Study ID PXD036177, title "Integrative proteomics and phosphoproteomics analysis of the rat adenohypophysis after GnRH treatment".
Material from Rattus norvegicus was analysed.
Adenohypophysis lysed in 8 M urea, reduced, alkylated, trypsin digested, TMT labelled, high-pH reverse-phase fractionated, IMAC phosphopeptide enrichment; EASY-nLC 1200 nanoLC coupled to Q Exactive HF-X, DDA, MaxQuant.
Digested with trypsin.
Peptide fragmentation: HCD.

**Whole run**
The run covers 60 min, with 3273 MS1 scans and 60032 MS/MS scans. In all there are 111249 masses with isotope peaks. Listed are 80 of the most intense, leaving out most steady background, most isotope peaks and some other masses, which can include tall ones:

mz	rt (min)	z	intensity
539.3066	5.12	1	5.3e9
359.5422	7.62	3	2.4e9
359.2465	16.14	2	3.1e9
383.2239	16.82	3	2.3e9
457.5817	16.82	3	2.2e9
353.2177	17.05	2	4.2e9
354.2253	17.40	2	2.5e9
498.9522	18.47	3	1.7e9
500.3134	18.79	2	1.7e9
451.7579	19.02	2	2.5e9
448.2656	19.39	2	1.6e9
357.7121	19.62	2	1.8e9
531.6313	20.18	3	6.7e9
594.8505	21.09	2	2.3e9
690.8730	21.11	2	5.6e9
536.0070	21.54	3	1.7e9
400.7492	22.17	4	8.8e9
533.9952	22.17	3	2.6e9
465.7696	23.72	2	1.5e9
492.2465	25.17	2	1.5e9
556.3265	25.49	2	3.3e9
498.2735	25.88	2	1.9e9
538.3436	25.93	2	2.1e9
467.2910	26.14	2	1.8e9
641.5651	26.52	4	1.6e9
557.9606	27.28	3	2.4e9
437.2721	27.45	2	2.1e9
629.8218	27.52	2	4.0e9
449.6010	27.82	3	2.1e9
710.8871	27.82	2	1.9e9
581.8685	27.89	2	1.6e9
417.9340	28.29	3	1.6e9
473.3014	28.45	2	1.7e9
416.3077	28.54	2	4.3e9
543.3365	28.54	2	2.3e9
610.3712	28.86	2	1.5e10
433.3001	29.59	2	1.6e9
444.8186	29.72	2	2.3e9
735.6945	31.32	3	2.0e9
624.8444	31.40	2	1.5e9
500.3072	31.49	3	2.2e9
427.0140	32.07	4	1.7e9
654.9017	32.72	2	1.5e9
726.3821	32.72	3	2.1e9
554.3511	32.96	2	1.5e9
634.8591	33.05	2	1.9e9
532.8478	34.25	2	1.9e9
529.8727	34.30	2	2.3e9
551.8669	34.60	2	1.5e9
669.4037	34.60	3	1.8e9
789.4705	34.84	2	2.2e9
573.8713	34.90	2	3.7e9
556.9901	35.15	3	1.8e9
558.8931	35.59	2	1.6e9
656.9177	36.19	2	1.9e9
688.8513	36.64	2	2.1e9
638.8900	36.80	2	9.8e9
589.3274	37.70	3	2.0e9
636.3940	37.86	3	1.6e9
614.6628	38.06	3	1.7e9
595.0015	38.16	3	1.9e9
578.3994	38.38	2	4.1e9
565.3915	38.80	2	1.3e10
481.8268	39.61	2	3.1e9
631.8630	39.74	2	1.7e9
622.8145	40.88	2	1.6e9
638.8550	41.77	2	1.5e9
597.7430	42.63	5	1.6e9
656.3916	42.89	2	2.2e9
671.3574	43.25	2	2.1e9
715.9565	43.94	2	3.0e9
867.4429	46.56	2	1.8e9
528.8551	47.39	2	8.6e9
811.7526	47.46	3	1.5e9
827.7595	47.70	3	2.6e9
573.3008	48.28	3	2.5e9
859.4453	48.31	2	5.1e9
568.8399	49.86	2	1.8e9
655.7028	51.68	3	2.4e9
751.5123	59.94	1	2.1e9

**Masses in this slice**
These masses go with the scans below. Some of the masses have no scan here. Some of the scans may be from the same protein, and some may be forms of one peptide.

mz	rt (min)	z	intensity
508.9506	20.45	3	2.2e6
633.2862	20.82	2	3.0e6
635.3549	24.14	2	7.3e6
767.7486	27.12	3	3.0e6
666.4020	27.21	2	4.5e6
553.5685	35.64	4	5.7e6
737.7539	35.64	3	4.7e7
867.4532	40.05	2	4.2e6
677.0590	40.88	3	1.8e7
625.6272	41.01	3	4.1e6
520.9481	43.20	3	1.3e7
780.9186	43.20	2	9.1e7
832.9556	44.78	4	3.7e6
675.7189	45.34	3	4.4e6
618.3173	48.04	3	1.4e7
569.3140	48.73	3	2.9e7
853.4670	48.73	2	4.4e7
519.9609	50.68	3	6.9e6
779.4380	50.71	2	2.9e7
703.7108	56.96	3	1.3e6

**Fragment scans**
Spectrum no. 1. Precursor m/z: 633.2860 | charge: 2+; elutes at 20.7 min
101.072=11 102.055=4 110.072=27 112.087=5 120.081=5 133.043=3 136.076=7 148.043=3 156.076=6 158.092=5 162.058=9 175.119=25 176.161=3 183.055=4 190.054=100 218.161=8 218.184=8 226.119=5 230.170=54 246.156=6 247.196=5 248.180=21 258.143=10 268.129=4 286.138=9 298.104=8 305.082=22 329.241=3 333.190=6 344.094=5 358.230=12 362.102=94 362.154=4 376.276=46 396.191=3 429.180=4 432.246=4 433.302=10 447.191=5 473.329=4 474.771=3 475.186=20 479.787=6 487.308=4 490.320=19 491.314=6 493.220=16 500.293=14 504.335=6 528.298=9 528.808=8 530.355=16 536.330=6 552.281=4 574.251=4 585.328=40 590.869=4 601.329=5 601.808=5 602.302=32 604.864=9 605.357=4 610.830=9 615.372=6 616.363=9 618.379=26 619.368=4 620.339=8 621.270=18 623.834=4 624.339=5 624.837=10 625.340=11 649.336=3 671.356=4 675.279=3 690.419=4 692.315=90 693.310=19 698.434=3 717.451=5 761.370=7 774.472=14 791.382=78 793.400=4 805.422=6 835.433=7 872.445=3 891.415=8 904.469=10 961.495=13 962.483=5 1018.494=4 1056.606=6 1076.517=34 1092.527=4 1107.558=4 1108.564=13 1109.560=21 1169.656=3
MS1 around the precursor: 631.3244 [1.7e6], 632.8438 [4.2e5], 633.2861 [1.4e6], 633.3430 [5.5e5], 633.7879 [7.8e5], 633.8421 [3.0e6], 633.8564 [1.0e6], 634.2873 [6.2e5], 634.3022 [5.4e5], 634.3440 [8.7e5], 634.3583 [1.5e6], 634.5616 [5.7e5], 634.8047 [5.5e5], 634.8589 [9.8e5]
Ions assigned:
y1	175.119
y2	246.156
y3	333.190
y4	493.220
y6	692.315
y7	791.382
y7^2	396.191
y8	904.469
y9	961.495
y10	1076.517
b1	190.054
b2	305.082
b3	362.102
b4	475.186
b5	574.251
y1-NH3	158.092
b3-CH4SO	298.104
b3-H2O	344.094
a1	162.058
a4	447.191
DGL internal	286.138
Imm-Q	101.072
Imm-R-NH3	112.087
Imm-C(cam)	133.043
Peptide: [Acetyl]-M[Oxidation]DGLVAQC[Carbamidomethyl]SAR
How sure: very strong
Source protein: Arginine--tRNA ligase, cytoplasmic (Rars1, P40329)

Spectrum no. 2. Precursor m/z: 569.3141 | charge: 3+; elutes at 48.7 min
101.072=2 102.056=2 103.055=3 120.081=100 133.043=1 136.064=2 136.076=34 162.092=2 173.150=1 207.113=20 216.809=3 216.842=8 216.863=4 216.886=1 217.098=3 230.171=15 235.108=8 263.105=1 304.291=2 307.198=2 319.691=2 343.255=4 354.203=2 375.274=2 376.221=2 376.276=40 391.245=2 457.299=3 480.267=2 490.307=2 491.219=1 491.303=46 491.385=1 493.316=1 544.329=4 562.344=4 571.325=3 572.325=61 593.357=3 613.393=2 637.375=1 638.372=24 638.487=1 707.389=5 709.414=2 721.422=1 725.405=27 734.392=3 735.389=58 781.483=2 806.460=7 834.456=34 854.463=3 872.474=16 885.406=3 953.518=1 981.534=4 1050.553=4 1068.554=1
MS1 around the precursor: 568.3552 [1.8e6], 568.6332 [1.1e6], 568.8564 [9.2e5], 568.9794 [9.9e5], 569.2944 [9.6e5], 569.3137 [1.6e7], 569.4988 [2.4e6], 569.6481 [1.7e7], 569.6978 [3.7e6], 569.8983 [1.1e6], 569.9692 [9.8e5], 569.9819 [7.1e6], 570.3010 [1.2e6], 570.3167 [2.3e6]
Ions assigned:
y1	376.276
y2	491.303
y3	638.372
y3^2	319.691
y4	725.405
y5	872.474
b1	343.255
b2	457.299
b3	572.325
b4	735.389
b5	834.456
b6	981.534
b7	1068.554
y4-H2O	707.389
y4-H2O^2	354.203
y5-H2O	854.463
b7-H2O	1050.553
a3	544.329
a5	806.460
FS-CO internal	207.113
FS-H2O internal	217.098
FS internal	235.108
FD internal	263.105
Imm-F	120.081
Imm-Y	136.076
intact tag	230.171
Peptide: [TMT6plex]-LNDYVFSFDK[TMT6plex]
How sure: very strong
Source protein: Arginine--tRNA ligase, cytoplasmic (Rars1, P40329)

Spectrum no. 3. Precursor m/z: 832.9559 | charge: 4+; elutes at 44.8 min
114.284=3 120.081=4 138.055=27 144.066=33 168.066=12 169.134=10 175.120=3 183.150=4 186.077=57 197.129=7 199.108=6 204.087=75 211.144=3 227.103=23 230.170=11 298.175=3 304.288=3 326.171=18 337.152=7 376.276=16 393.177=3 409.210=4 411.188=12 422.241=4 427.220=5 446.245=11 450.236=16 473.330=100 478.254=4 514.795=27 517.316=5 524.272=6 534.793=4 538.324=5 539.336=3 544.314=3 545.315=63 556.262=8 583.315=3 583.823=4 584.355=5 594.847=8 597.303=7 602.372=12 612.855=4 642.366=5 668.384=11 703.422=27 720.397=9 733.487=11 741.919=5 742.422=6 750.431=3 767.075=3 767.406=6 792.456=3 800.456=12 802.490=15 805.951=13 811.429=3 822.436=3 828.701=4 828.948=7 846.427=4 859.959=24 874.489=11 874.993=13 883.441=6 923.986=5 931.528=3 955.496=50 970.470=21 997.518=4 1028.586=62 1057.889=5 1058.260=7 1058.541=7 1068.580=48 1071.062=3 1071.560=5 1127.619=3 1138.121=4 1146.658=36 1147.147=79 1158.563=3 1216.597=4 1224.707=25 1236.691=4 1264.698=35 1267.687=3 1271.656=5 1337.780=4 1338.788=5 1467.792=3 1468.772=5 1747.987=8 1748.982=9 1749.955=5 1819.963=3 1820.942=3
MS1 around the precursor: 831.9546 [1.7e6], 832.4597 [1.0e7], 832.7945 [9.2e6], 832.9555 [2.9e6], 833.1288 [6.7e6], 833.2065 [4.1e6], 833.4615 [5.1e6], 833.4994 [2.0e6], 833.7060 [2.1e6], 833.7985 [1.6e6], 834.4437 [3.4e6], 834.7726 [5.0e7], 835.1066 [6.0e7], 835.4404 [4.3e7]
Ions assigned:
y1	376.276
y12^2	811.429
y13^2	859.959
y14^2	923.986
y15^2	997.518
y16^2	1071.062
b6^2	594.847
b7^2	668.384
b8^2	741.919
b9^2	805.951
b15^3	767.075
b21-NH3^2	1468.772
precursor-NH3^4	828.701
Imm-F	120.081
intact tag	230.170
b8^2 isotope	742.422
b15^3 isotope	767.406
precursor-NH3^4 isotope	828.948
y16^2 isotope	1071.560
Peptide: [TMT6plex]-EK[TMT6plex]ETEIFFQPSQGYRPPPFSEK[TMT6plex]
How sure: strong
Source protein: Dmx-like 2 (Dmxl2, F1M3W5)

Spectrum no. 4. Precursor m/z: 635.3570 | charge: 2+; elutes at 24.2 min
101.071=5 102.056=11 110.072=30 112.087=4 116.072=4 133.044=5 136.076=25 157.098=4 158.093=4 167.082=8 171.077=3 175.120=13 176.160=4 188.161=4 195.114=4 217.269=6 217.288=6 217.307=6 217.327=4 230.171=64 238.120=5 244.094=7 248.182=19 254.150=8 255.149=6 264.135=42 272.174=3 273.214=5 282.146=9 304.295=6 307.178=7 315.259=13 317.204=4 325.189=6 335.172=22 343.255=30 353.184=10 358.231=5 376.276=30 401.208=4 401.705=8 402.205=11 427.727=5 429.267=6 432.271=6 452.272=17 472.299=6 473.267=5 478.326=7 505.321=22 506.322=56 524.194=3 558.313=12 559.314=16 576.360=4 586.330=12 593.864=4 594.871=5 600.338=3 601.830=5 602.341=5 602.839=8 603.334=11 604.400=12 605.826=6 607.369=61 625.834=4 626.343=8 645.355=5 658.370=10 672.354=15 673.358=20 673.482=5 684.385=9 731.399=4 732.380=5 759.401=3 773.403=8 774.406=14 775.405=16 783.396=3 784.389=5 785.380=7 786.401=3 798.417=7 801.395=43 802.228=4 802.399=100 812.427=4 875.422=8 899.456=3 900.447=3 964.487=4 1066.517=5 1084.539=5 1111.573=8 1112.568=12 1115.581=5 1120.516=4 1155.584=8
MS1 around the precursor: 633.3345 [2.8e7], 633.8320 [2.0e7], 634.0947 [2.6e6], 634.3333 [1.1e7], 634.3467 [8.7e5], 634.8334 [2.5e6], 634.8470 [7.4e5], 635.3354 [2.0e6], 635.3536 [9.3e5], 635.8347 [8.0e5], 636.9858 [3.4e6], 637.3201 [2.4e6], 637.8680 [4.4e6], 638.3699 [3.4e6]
Ions assigned:
y1	175.120
y2	272.174
y5	586.330
y7	798.417
b1	343.255
b2	472.299
b4	684.385
b5	812.427
y1-NH3	158.093
y2-NH3	255.149
a1	315.259
precursor-H2O^2	626.343
Imm-Q	101.071
Imm-E	102.056
Imm-R-NH3	112.087
intact tag	230.171
Peptide: [TMT6plex]-LEPDQVSPR
How sure: moderate
Source protein: A-kinase anchor protein 13 (Akap13, F1M3G7), if the peptide is right

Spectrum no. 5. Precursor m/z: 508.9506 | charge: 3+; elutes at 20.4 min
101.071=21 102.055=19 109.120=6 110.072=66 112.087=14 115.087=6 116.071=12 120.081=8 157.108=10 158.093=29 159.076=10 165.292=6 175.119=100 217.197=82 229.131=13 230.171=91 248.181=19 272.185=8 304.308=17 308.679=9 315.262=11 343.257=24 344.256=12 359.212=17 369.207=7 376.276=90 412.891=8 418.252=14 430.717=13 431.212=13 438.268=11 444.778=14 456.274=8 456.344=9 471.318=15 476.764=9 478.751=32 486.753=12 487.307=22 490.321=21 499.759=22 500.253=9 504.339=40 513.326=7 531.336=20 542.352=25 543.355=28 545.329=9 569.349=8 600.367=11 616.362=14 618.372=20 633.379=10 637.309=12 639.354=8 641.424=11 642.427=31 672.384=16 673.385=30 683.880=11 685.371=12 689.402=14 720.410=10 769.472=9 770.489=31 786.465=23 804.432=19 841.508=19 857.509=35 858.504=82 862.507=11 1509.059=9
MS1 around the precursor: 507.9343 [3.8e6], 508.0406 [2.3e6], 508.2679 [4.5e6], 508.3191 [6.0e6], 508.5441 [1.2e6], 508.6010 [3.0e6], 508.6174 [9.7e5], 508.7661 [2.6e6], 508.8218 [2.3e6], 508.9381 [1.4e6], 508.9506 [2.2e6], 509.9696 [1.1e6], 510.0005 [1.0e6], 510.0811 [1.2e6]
Ions assigned:
y1	376.276
y2	504.339
y3	633.379
y4	720.410
b2	418.252
b3	531.336
b4	618.372
b5	689.402
b6	804.432
y2-NH3	487.307
y3-NH3^2	308.679
b3-H2O	513.326
Imm-Q	101.071
Imm-E	102.055
intact tag	230.171
Peptide: [TMT6plex]-TSLSADSEQK[TMT6plex] with an M+1 precursor
How sure: very strong
Source protein: A-kinase anchor protein 13 (Akap13, F1M3G7)

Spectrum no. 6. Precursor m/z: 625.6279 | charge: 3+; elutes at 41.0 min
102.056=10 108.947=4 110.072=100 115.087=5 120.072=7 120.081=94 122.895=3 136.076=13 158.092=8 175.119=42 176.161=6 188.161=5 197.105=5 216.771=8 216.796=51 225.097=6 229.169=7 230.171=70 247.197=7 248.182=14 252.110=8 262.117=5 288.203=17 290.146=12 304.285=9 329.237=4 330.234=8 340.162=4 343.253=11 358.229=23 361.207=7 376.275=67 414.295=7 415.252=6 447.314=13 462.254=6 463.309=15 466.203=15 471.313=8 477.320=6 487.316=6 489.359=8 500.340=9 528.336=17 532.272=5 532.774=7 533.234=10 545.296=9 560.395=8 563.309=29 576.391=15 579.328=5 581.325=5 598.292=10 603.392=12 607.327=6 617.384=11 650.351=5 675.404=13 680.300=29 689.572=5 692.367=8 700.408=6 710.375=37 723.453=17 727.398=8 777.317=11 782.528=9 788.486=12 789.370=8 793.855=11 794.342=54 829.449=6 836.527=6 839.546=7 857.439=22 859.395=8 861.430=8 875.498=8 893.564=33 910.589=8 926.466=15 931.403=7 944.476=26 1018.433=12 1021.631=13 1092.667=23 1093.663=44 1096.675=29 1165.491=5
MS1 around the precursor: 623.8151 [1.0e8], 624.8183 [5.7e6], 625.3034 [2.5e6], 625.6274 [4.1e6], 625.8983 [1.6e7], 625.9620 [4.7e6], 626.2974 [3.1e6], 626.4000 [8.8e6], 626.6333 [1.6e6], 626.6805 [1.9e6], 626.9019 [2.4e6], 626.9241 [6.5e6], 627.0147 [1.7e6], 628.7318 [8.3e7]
Ions assigned:
y1	175.119
y2	290.146
y4	533.234
y5	680.300
y6	794.342
y7	931.403
y7^2	466.203
y8	1018.433
y9	1165.491
b1	361.207
b2	462.254
b3	563.309
b4	710.375
b5	857.439
b6	944.476
b8^2	598.292
y1-NH3	158.092
y6-NH3	777.317
b3-H2O	545.296
b4-H2O	692.367
b6-H2O	926.466
b7-H2O^2	532.272
a5	829.449
SH-CO internal	197.105
SH internal	225.097
HN internal	252.110
NF internal	262.117
Imm-E	102.056
Imm-H	110.072
Imm-F	120.081
intact tag	230.171
Peptide: [TMT6plex]-MTTFFSHNFNEDR
How sure: very strong
Source protein: Dmx-like 2 (Dmxl2, F1M3W5)

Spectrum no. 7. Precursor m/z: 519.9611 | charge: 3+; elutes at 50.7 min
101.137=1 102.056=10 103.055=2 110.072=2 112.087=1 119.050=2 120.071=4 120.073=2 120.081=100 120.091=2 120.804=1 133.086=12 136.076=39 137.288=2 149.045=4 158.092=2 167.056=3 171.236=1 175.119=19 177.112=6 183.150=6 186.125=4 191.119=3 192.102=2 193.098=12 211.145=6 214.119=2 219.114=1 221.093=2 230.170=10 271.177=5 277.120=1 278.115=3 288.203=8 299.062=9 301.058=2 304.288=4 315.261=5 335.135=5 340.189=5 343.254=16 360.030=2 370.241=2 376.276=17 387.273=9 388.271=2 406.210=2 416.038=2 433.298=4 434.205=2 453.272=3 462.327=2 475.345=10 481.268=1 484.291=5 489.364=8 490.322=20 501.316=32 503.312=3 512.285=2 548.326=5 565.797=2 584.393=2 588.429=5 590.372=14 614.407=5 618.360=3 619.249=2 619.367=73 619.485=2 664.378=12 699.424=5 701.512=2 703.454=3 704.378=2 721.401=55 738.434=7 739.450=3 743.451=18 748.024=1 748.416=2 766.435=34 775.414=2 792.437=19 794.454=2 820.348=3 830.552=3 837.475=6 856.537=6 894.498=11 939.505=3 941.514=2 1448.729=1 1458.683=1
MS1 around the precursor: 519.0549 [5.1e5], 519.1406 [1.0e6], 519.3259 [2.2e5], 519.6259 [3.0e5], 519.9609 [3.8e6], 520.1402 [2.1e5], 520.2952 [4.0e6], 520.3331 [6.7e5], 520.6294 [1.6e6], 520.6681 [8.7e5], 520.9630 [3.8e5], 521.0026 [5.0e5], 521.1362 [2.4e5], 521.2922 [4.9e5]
Ions assigned:
y1	175.119
y2	288.203
y3	387.273
y4	501.316
y5	664.378
y6	721.401
y7	792.437
y8	939.505
b1	343.254
b2	490.322
b3	619.367
b4	766.435
b5	837.475
b6	894.498
y1-NH3	158.092
y2-NH3	271.177
y4-NH3	484.291
y6-NH3	704.378
y7-NH3	775.414
a1	315.261
a2	462.327
NV-CO internal	186.125
FA-CO internal	191.119
GY-CO internal	193.098
NV internal	214.119
FA internal	219.114
GY internal	221.093
FE internal	277.120
YN internal	278.115
GYN internal	335.135
GYNV internal	434.205
Imm-E	102.056
Imm-R-NH3	112.087
Imm-F	120.081
Imm-Y	136.076
intact tag	230.170
Peptide: [TMT6plex]-LFEFAGYNVLR
How sure: very strong
Source protein: Arginine--tRNA ligase, cytoplasmic (Rars1, P40329)

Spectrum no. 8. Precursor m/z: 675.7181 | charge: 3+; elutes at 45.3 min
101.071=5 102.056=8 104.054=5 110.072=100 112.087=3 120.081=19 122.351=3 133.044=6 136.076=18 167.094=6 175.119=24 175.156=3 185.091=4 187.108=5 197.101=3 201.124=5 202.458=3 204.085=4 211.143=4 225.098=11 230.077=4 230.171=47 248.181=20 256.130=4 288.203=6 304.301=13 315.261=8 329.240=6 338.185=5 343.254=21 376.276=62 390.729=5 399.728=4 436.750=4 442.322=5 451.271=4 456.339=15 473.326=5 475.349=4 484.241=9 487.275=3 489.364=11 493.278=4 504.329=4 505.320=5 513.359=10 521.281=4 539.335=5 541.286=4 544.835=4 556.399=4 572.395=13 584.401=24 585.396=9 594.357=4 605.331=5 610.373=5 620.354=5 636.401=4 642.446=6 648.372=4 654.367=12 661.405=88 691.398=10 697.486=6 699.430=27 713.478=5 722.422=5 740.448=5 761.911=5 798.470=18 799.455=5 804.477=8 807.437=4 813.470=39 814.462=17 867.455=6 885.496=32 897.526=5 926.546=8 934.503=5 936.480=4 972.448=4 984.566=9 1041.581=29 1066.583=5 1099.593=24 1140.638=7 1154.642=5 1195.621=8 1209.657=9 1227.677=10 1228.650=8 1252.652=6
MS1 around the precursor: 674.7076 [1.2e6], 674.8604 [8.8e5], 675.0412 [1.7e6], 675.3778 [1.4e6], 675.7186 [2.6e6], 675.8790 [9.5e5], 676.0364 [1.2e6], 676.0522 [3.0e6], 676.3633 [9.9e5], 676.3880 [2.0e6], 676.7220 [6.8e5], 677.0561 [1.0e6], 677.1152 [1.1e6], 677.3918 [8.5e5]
Ions assigned:
y1	175.119
y2	338.185
y3	451.271
y5	661.405
y6	798.470
y6^2	399.728
y7	885.496
y8	984.566
y9	1099.593
b1	343.254
b2	456.339
b3	513.359
b4	584.401
b5	699.430
b6	813.470
b7	926.546
b8	1041.581
b9	1140.638
b10	1227.677
y9-H2O^2	541.286
b10-H2O	1209.657
a1	315.261
VS internal	187.108
PI internal	211.143
SH internal	225.098
DN internal	230.077
Imm-H	110.072
Imm-R-NH3	112.087
Imm-Y	136.076
intact tag	230.171
Peptide: [TMT6plex]-ILGADNIDVSHPIIYR
How sure: very strong
Source protein: Protein fem-1 homolog B (Fem1b, P0C6P7)

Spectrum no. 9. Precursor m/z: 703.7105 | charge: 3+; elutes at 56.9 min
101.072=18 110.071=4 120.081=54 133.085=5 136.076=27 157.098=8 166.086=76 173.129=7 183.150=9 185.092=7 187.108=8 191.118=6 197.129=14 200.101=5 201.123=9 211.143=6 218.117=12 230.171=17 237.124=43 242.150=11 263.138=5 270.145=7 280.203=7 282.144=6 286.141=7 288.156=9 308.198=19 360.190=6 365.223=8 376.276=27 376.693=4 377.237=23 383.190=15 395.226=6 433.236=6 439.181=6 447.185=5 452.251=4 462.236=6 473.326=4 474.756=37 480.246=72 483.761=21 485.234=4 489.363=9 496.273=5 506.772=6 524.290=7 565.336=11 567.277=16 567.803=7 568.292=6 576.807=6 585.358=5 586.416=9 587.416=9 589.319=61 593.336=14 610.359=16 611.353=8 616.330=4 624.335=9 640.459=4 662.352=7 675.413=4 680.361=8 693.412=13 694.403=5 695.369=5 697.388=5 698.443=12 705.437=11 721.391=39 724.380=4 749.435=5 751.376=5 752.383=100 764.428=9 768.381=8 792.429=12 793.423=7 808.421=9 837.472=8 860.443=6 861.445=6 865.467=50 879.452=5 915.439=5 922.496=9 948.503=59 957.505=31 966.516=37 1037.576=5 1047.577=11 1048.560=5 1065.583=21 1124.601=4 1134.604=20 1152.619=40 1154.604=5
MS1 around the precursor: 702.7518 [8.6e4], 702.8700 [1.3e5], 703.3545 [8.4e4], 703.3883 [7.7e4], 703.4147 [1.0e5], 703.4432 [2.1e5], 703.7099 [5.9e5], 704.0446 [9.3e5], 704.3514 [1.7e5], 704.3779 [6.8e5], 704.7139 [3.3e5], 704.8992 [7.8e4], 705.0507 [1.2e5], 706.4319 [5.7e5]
Ions assigned:
y1	166.086
y2	237.124
y9	957.505
b1	377.237
b3	589.319
b4	752.383
b5	865.467
b6	966.516
b7	1065.583
b8	1152.619
b6-H2O	948.503
b7-H2O	1047.577
b8-H2O	1134.604
a5	837.472
SP-CO internal	157.098
TV-CO internal	173.129
PI-CO internal	183.150
SP internal	185.092
VS internal	187.108
QA internal	200.101
TV internal	201.123
PI internal	211.143
LQ internal	242.150
TVS-H2O internal	270.145
SPP internal	282.144
IGD internal	286.141
TVS internal	288.156
PPI internal	308.198
SPPI internal	395.226
PPIGD internal	480.246
PIGDLQ internal	624.335
Imm-Q	101.072
Imm-F	120.081
Imm-Y	136.076
intact tag	230.171
Peptide: [TMT6plex]-FPDYLTVSPPIGDLQAF
How sure: very strong
Source protein: Arginine--tRNA ligase, cytoplasmic (Rars1, P40329)

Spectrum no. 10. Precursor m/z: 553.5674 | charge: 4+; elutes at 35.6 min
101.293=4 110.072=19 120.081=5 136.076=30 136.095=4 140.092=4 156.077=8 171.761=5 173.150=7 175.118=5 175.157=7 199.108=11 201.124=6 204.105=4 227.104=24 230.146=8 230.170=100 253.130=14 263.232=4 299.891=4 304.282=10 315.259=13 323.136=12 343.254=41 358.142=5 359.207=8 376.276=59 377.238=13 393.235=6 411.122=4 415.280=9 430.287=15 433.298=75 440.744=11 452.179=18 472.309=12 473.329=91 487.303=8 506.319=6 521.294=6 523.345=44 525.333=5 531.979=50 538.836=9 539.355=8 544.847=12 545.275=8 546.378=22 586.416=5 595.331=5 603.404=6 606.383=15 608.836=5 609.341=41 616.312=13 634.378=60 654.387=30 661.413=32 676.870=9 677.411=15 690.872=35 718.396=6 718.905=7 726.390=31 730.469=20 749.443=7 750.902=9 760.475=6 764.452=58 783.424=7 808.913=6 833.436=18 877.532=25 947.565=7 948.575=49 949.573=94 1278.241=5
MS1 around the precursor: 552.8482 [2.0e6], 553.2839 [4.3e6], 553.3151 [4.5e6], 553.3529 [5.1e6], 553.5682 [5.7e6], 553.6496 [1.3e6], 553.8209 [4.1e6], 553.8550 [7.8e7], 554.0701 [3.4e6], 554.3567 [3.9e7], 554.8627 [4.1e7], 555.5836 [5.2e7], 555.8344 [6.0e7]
Ions assigned:
y1	376.276
y2	433.298
y3	546.378
y4	661.413
y5	760.475
b3^2	415.280
b4^2	472.309
b6^2	609.341
b7^2	690.872
b8^2	726.390
b10^2	833.436
Imm-Y	136.076
intact tag	230.170
Peptide: [TMT6plex]-K[TMT6plex]LENC[Carbamidomethyl]NYAVDLGK[TMT6plex]
How sure: very strong
Source protein: Lymphocyte cytosolic protein 1 (Lcp1, A0A8I6G984)

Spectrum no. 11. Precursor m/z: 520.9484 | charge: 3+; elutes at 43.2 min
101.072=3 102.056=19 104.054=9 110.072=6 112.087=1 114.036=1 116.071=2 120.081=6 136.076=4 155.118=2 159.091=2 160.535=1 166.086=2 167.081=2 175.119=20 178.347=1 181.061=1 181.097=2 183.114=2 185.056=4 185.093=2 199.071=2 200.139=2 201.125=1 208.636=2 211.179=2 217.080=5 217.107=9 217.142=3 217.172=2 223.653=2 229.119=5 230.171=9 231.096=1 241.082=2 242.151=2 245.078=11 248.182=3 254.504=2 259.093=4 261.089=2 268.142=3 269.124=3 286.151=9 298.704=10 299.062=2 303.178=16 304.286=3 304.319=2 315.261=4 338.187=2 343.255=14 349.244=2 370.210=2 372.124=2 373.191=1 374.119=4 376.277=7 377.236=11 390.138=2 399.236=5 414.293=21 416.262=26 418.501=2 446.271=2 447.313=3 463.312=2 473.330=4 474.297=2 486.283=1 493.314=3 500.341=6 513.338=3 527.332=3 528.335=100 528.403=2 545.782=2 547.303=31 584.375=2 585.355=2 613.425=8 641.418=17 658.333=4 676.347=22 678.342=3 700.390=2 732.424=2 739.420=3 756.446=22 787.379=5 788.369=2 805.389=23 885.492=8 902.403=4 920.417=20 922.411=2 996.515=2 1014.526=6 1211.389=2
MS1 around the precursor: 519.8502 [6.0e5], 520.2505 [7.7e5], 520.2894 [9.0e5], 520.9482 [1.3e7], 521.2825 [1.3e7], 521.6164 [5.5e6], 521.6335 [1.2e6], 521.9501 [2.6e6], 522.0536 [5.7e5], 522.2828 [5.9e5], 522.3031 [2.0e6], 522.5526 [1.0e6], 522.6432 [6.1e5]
Ions assigned:
y1	175.119
y2	303.178
y3	416.262
y3^2	208.636
y4	547.303
y5	676.347
y6	805.389
y7	920.417
b1	343.255
b2	414.293
b3	528.335
b4	641.418
b5	756.446
b6	885.492
b7	1014.526
y2-NH3	286.151
y3-NH3	399.236
y5-H2O	658.333
y6-H2O	787.379
y6-NH3	788.369
y7-H2O	902.403
b5-NH3	739.420
b7-H2O	996.515
a1	315.261
a3	500.341
a4	613.425
ID-CO internal	201.125
DE-CO internal	217.080
ID internal	229.119
EE-CO internal	231.096
EE-H2O internal	241.082
LQ internal	242.151
DE internal	245.078
EE internal	259.093
EM internal	261.089
MLQ internal	373.191
DEE internal	374.119
Imm-Q	101.072
Imm-E	102.056
Imm-M	104.054
Imm-R-NH3	112.087
intact tag	230.171
Peptide: [TMT6plex]-LANIDEEMLQR
How sure: very strong
Source protein: Arginine--tRNA ligase, cytoplasmic (Rars1, P40329)

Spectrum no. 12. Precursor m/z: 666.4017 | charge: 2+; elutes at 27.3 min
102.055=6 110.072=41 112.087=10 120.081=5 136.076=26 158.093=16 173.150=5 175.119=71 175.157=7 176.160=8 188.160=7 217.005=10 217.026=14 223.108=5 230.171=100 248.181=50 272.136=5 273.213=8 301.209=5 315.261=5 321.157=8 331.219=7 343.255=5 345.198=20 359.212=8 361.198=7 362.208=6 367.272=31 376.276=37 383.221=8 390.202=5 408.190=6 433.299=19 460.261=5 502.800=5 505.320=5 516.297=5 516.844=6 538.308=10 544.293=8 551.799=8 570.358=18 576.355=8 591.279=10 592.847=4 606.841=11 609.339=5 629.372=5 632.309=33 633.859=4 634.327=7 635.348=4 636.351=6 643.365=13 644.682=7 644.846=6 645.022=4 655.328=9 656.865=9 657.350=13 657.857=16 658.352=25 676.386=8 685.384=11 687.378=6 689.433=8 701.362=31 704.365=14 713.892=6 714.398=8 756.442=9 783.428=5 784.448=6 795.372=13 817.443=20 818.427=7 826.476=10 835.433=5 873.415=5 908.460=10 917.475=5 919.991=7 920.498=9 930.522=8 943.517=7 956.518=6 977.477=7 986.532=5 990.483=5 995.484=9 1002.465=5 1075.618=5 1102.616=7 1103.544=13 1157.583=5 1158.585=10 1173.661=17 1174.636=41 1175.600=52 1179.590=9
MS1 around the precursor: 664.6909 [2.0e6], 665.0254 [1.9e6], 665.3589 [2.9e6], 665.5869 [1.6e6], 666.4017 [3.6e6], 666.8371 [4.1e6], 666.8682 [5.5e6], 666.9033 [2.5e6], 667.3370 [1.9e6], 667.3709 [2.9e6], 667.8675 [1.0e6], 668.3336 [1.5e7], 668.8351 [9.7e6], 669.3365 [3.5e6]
Ions assigned:
y1	376.276
y2	505.320
y3	576.355
y4	689.433
b1	359.212
b3	544.293
b4	643.365
b5	756.442
b7	956.518
a1	331.219
a3	516.297
Imm-E	102.055
intact tag	230.171
Peptide: [TMT6plex]-ENAVLAEK[TMT6plex]
How sure: strong
Source protein: Sulfhydryl oxidase 1 (Qsox1, Q6IUU3)
Probably mixed in: [TMT6plex]-TEGDYLSYR, charge 2, m/z 666.84; its peaks: y1 175.119, b2 460.261, b4 632.309, y5 701.362, b5 795.372, b6 908.460, b7 995.484

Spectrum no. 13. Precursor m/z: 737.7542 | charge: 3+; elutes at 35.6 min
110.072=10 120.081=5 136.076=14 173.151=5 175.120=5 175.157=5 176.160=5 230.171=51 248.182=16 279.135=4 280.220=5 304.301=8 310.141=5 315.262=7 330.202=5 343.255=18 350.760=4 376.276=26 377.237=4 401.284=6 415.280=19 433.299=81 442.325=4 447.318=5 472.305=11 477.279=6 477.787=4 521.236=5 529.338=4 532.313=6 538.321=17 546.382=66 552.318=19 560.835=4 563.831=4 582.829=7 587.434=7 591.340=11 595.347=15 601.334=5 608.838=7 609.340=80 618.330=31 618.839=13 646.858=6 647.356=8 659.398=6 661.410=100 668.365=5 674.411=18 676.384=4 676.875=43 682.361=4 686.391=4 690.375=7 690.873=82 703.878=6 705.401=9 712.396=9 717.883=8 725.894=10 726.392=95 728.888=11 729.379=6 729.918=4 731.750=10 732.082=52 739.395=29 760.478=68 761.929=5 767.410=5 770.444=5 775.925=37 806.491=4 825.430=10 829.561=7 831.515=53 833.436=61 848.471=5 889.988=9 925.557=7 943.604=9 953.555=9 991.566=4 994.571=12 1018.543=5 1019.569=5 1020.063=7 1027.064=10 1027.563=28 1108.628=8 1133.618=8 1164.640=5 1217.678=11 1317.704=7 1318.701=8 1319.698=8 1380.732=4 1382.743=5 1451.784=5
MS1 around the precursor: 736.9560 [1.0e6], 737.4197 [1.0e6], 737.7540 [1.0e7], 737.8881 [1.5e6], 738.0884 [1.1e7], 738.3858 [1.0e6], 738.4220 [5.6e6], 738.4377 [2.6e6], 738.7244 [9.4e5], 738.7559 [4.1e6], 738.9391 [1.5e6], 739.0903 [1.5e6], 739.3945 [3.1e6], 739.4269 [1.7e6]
The same neutral mass as scan 10, at another charge and at about the same time. Shared peaks include scan 10's b7^2, b8^2, b10^2, y1, y2, y3, y4 and y5.
Ions assigned:
y1	376.276
y2	433.299
y3	546.382
y4	661.410
y5	760.478
y6	831.515
y7	994.571
y8	1108.628
b1	587.434
b2^2	350.760
b3	829.561
b3^2	415.280
b4	943.604
b4^2	472.305
b5^2	552.318
b6	1217.678
b6^2	609.340
b7	1380.732
b7^2	690.873
b8	1451.784
b8^2	726.392
b9^2	775.925
b10^2	833.436
b11^2	889.988
b7-NH3^2	682.361
b8-NH3^2	717.883
b9-NH3^2	767.410
precursor-H2O^3	731.750
precursor-NH3^3	732.082
Imm-Y	136.076
intact tag	230.171
Peptide: [TMT6plex]-K[TMT6plex]LENC[Carbamidomethyl]NYAVDLGK[TMT6plex]
How sure: very strong
Source protein: Lymphocyte cytosolic protein 1 (Lcp1, A0A8I6G984)

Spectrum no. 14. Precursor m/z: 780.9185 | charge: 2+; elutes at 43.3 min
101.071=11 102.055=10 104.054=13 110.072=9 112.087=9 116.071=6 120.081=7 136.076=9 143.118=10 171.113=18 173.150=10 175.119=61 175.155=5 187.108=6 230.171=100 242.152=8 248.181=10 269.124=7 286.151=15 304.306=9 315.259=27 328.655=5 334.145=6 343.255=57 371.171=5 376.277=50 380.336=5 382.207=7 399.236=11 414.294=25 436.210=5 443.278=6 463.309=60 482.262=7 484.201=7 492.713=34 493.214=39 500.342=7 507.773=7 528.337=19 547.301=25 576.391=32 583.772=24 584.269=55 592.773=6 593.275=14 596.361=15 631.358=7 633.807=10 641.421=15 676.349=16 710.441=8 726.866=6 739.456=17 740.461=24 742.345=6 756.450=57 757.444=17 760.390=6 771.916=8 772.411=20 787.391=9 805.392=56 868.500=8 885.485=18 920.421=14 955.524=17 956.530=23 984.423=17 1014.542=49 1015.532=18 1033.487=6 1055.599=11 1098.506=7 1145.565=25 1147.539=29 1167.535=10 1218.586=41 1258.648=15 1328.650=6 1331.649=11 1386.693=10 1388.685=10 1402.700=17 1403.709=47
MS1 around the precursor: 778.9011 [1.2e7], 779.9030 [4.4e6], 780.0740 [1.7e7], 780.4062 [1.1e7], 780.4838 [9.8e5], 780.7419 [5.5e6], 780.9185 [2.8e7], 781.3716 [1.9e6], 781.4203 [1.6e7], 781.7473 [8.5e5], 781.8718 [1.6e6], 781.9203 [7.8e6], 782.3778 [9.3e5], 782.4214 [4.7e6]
Same neutral mass as scan 11, at another charge and at about the same time. Shared peaks include that scan's b5, b6, b7, y1, y4, y5, y6 and y7.
Ions assigned:
y1	175.119
y4	547.301
y5	676.349
y6	805.392
y7	920.421
y8	1033.487
y9	1147.539
y10	1218.586
b1	343.255
b2	414.294
b3	528.337
b4	641.421
b5	756.450
b6	885.485
b7	1014.542
b8	1145.565
b9	1258.648
b10	1386.693
y2-NH3	286.151
y3-NH3	399.236
y6-H2O	787.391
a1	315.259
a3	500.342
precursor-H2O^2	771.916
precursor-NH3^2	772.411
LQ internal	242.152
Imm-Q	101.071
Imm-E	102.055
Imm-M	104.054
Imm-R-NH3	112.087
intact tag	230.171
Peptide: [TMT6plex]-LANIDEEMLQR
How sure: very strong
Source protein: Arginine--tRNA ligase, cytoplasmic (Rars1, P40329)

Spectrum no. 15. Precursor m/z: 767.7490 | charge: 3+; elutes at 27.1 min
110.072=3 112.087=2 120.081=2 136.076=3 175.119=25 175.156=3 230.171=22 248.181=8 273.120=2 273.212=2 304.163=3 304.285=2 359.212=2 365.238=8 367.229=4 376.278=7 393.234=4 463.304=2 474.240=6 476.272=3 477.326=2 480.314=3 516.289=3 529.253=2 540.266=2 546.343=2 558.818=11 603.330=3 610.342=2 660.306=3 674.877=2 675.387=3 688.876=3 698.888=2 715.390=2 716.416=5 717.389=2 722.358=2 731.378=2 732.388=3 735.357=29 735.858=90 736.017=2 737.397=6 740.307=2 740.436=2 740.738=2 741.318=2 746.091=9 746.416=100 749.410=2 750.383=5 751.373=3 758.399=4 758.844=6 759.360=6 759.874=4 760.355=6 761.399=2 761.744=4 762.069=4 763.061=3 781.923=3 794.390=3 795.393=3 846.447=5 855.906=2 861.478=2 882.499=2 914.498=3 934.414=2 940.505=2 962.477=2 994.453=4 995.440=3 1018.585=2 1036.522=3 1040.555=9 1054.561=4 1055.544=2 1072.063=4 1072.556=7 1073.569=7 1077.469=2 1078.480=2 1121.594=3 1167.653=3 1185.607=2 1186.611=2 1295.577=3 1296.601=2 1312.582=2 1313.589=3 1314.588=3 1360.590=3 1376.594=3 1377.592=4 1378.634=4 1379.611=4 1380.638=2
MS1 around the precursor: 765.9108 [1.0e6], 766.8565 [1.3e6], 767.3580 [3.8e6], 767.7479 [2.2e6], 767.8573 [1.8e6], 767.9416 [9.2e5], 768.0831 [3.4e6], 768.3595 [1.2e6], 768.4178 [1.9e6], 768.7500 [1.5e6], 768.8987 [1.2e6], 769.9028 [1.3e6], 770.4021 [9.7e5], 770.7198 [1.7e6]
Ions assigned:
y1	376.278
y2	463.304
y3	610.342
y8	1185.607
y12^2	914.498
b1	359.212
b2	474.240
b4	660.306
b5	759.360
b6^2	558.818
b8^2	688.876
b9^2	732.388
b10^2	781.923
b11^2	846.447
y3-CH4SO	546.343
y4-CH4SO	675.387
y4-NH3	722.358
y12-CH4SO^2	882.499
a5	731.378
precursor-CH4SO^3	746.416
precursor-H2O^3	761.744
precursor-NH3^3	762.069
Imm-Y	136.076
intact tag	230.171
y8 isotope	1186.611
Peptide: [TMT6plex]-EDGEVK[TMT6plex]PYSVEM[Oxidation]SK[TMT6plex]
How sure: strong
Source protein: COMM domain containing 8 (Commd8, B0K015)

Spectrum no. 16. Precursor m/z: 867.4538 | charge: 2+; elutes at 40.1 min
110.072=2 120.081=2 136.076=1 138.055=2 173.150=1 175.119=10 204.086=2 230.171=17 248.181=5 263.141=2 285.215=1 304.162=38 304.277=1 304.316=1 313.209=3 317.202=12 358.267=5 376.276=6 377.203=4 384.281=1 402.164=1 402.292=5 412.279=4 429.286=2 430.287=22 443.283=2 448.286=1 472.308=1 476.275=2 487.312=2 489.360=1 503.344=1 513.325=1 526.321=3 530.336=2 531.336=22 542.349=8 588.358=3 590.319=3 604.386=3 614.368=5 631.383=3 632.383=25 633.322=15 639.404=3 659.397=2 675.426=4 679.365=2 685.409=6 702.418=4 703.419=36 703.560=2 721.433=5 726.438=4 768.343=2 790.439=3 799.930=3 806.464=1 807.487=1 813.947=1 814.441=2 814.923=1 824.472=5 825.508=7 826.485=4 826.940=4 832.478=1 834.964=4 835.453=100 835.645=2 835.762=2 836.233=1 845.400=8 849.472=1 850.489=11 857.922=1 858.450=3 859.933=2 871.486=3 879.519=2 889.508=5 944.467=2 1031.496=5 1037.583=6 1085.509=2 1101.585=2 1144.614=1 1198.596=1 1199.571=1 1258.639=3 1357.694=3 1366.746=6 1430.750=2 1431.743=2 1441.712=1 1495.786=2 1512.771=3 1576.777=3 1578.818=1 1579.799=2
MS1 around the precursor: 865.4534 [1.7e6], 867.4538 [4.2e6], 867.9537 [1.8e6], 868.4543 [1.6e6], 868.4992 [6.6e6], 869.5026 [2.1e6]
Ions assigned:
y1	175.119
y2	304.162
y5	633.322
y7	845.400
y8	944.467
y9	1031.496
y11	1258.639
y12	1357.694
b1	377.203
b2	476.275
b3	590.319
b5	790.439
b6	889.508
b8	1101.585
b11	1430.750
y3-NH3	402.164
b2-CH4SO	412.279
b3-CH4SO	526.321
b4-CH4SO	639.404
b5-CH4SO	726.438
b6-CH4SO	825.508
b6-H2O	871.486
b8-CH4SO	1037.583
b11-CH4SO	1366.746
b12-CH4SO	1495.786
a2	448.286
precursor-CH4SO^2	835.453
precursor-H2O^2	858.450
intact tag	230.171
b11 isotope	1431.743
Peptide: [TMT6plex]-M[Oxidation]VNLSVPDTIDER
How sure: very strong
Source protein: Lymphocyte cytosolic protein 1 (Lcp1, A0A8I6G984)

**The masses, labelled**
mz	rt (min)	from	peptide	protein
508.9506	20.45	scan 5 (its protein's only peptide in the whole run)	[TMT6plex]-TSLSADSEQK[TMT6plex] with an M+1 precursor	Akap13 (rests on one peptide)
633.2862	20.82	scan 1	[Acetyl]-M[Oxidation]DGLVAQC[Carbamidomethyl]SAR	Rars1
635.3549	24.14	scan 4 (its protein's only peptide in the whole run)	[TMT6plex]-LEPDQVSPR (uncertain)	Akap13, if the peptide is right (rests on one peptide)
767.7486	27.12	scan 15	[TMT6plex]-EDGEVK[TMT6plex]PYSVEM[Oxidation]SK[TMT6plex]	Commd8
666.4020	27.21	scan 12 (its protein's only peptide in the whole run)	[TMT6plex]-ENAVLAEK[TMT6plex]	Qsox1 (rests on one peptide)
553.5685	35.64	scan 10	[TMT6plex]-K[TMT6plex]LENC[Carbamidomethyl]NYAVDLGK[TMT6plex]	Lcp1
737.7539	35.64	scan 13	[TMT6plex]-K[TMT6plex]LENC[Carbamidomethyl]NYAVDLGK[TMT6plex]	Lcp1
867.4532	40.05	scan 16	[TMT6plex]-M[Oxidation]VNLSVPDTIDER	Lcp1
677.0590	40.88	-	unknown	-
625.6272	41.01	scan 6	[TMT6plex]-MTTFFSHNFNEDR	Dmxl2
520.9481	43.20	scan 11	[TMT6plex]-LANIDEEMLQR	Rars1
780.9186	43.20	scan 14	[TMT6plex]-LANIDEEMLQR	Rars1
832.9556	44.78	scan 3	[TMT6plex]-EK[TMT6plex]ETEIFFQPSQGYRPPPFSEK[TMT6plex]	Dmxl2
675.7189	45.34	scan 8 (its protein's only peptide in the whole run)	[TMT6plex]-ILGADNIDVSHPIIYR	Fem1b (rests on one peptide)
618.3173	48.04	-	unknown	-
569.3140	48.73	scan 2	[TMT6plex]-LNDYVFSFDK[TMT6plex]	Rars1
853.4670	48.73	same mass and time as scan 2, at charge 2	[TMT6plex]-LNDYVFSFDK[TMT6plex]	Rars1
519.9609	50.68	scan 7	[TMT6plex]-LFEFAGYNVLR	Rars1
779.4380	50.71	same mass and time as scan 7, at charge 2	[TMT6plex]-LFEFAGYNVLR	Rars1
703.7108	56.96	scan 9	[TMT6plex]-FPDYLTVSPPIGDLQAF	Rars1

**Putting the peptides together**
- Scans 1, 2, 7, 9, 11 and 14: 5 peptides of Arginine--tRNA ligase, cytoplasmic (Rars1, P40329). These scans cover residues 1-11, 224-234, 256-272, 513-522 and 547-557 of its 660 residues.
- Scans 3 and 6: 2 peptides of Dmx-like 2 (Dmxl2, F1M3W5). These scans cover residues 872-893 and 1692-1704 of its 3056 residues.
- Scans 10, 13 and 16: 2 peptides of Lymphocyte cytosolic protein 1 (Lcp1, A0A8I6G984). These scans cover residues 258-270 and 548-560 of its 719 residues.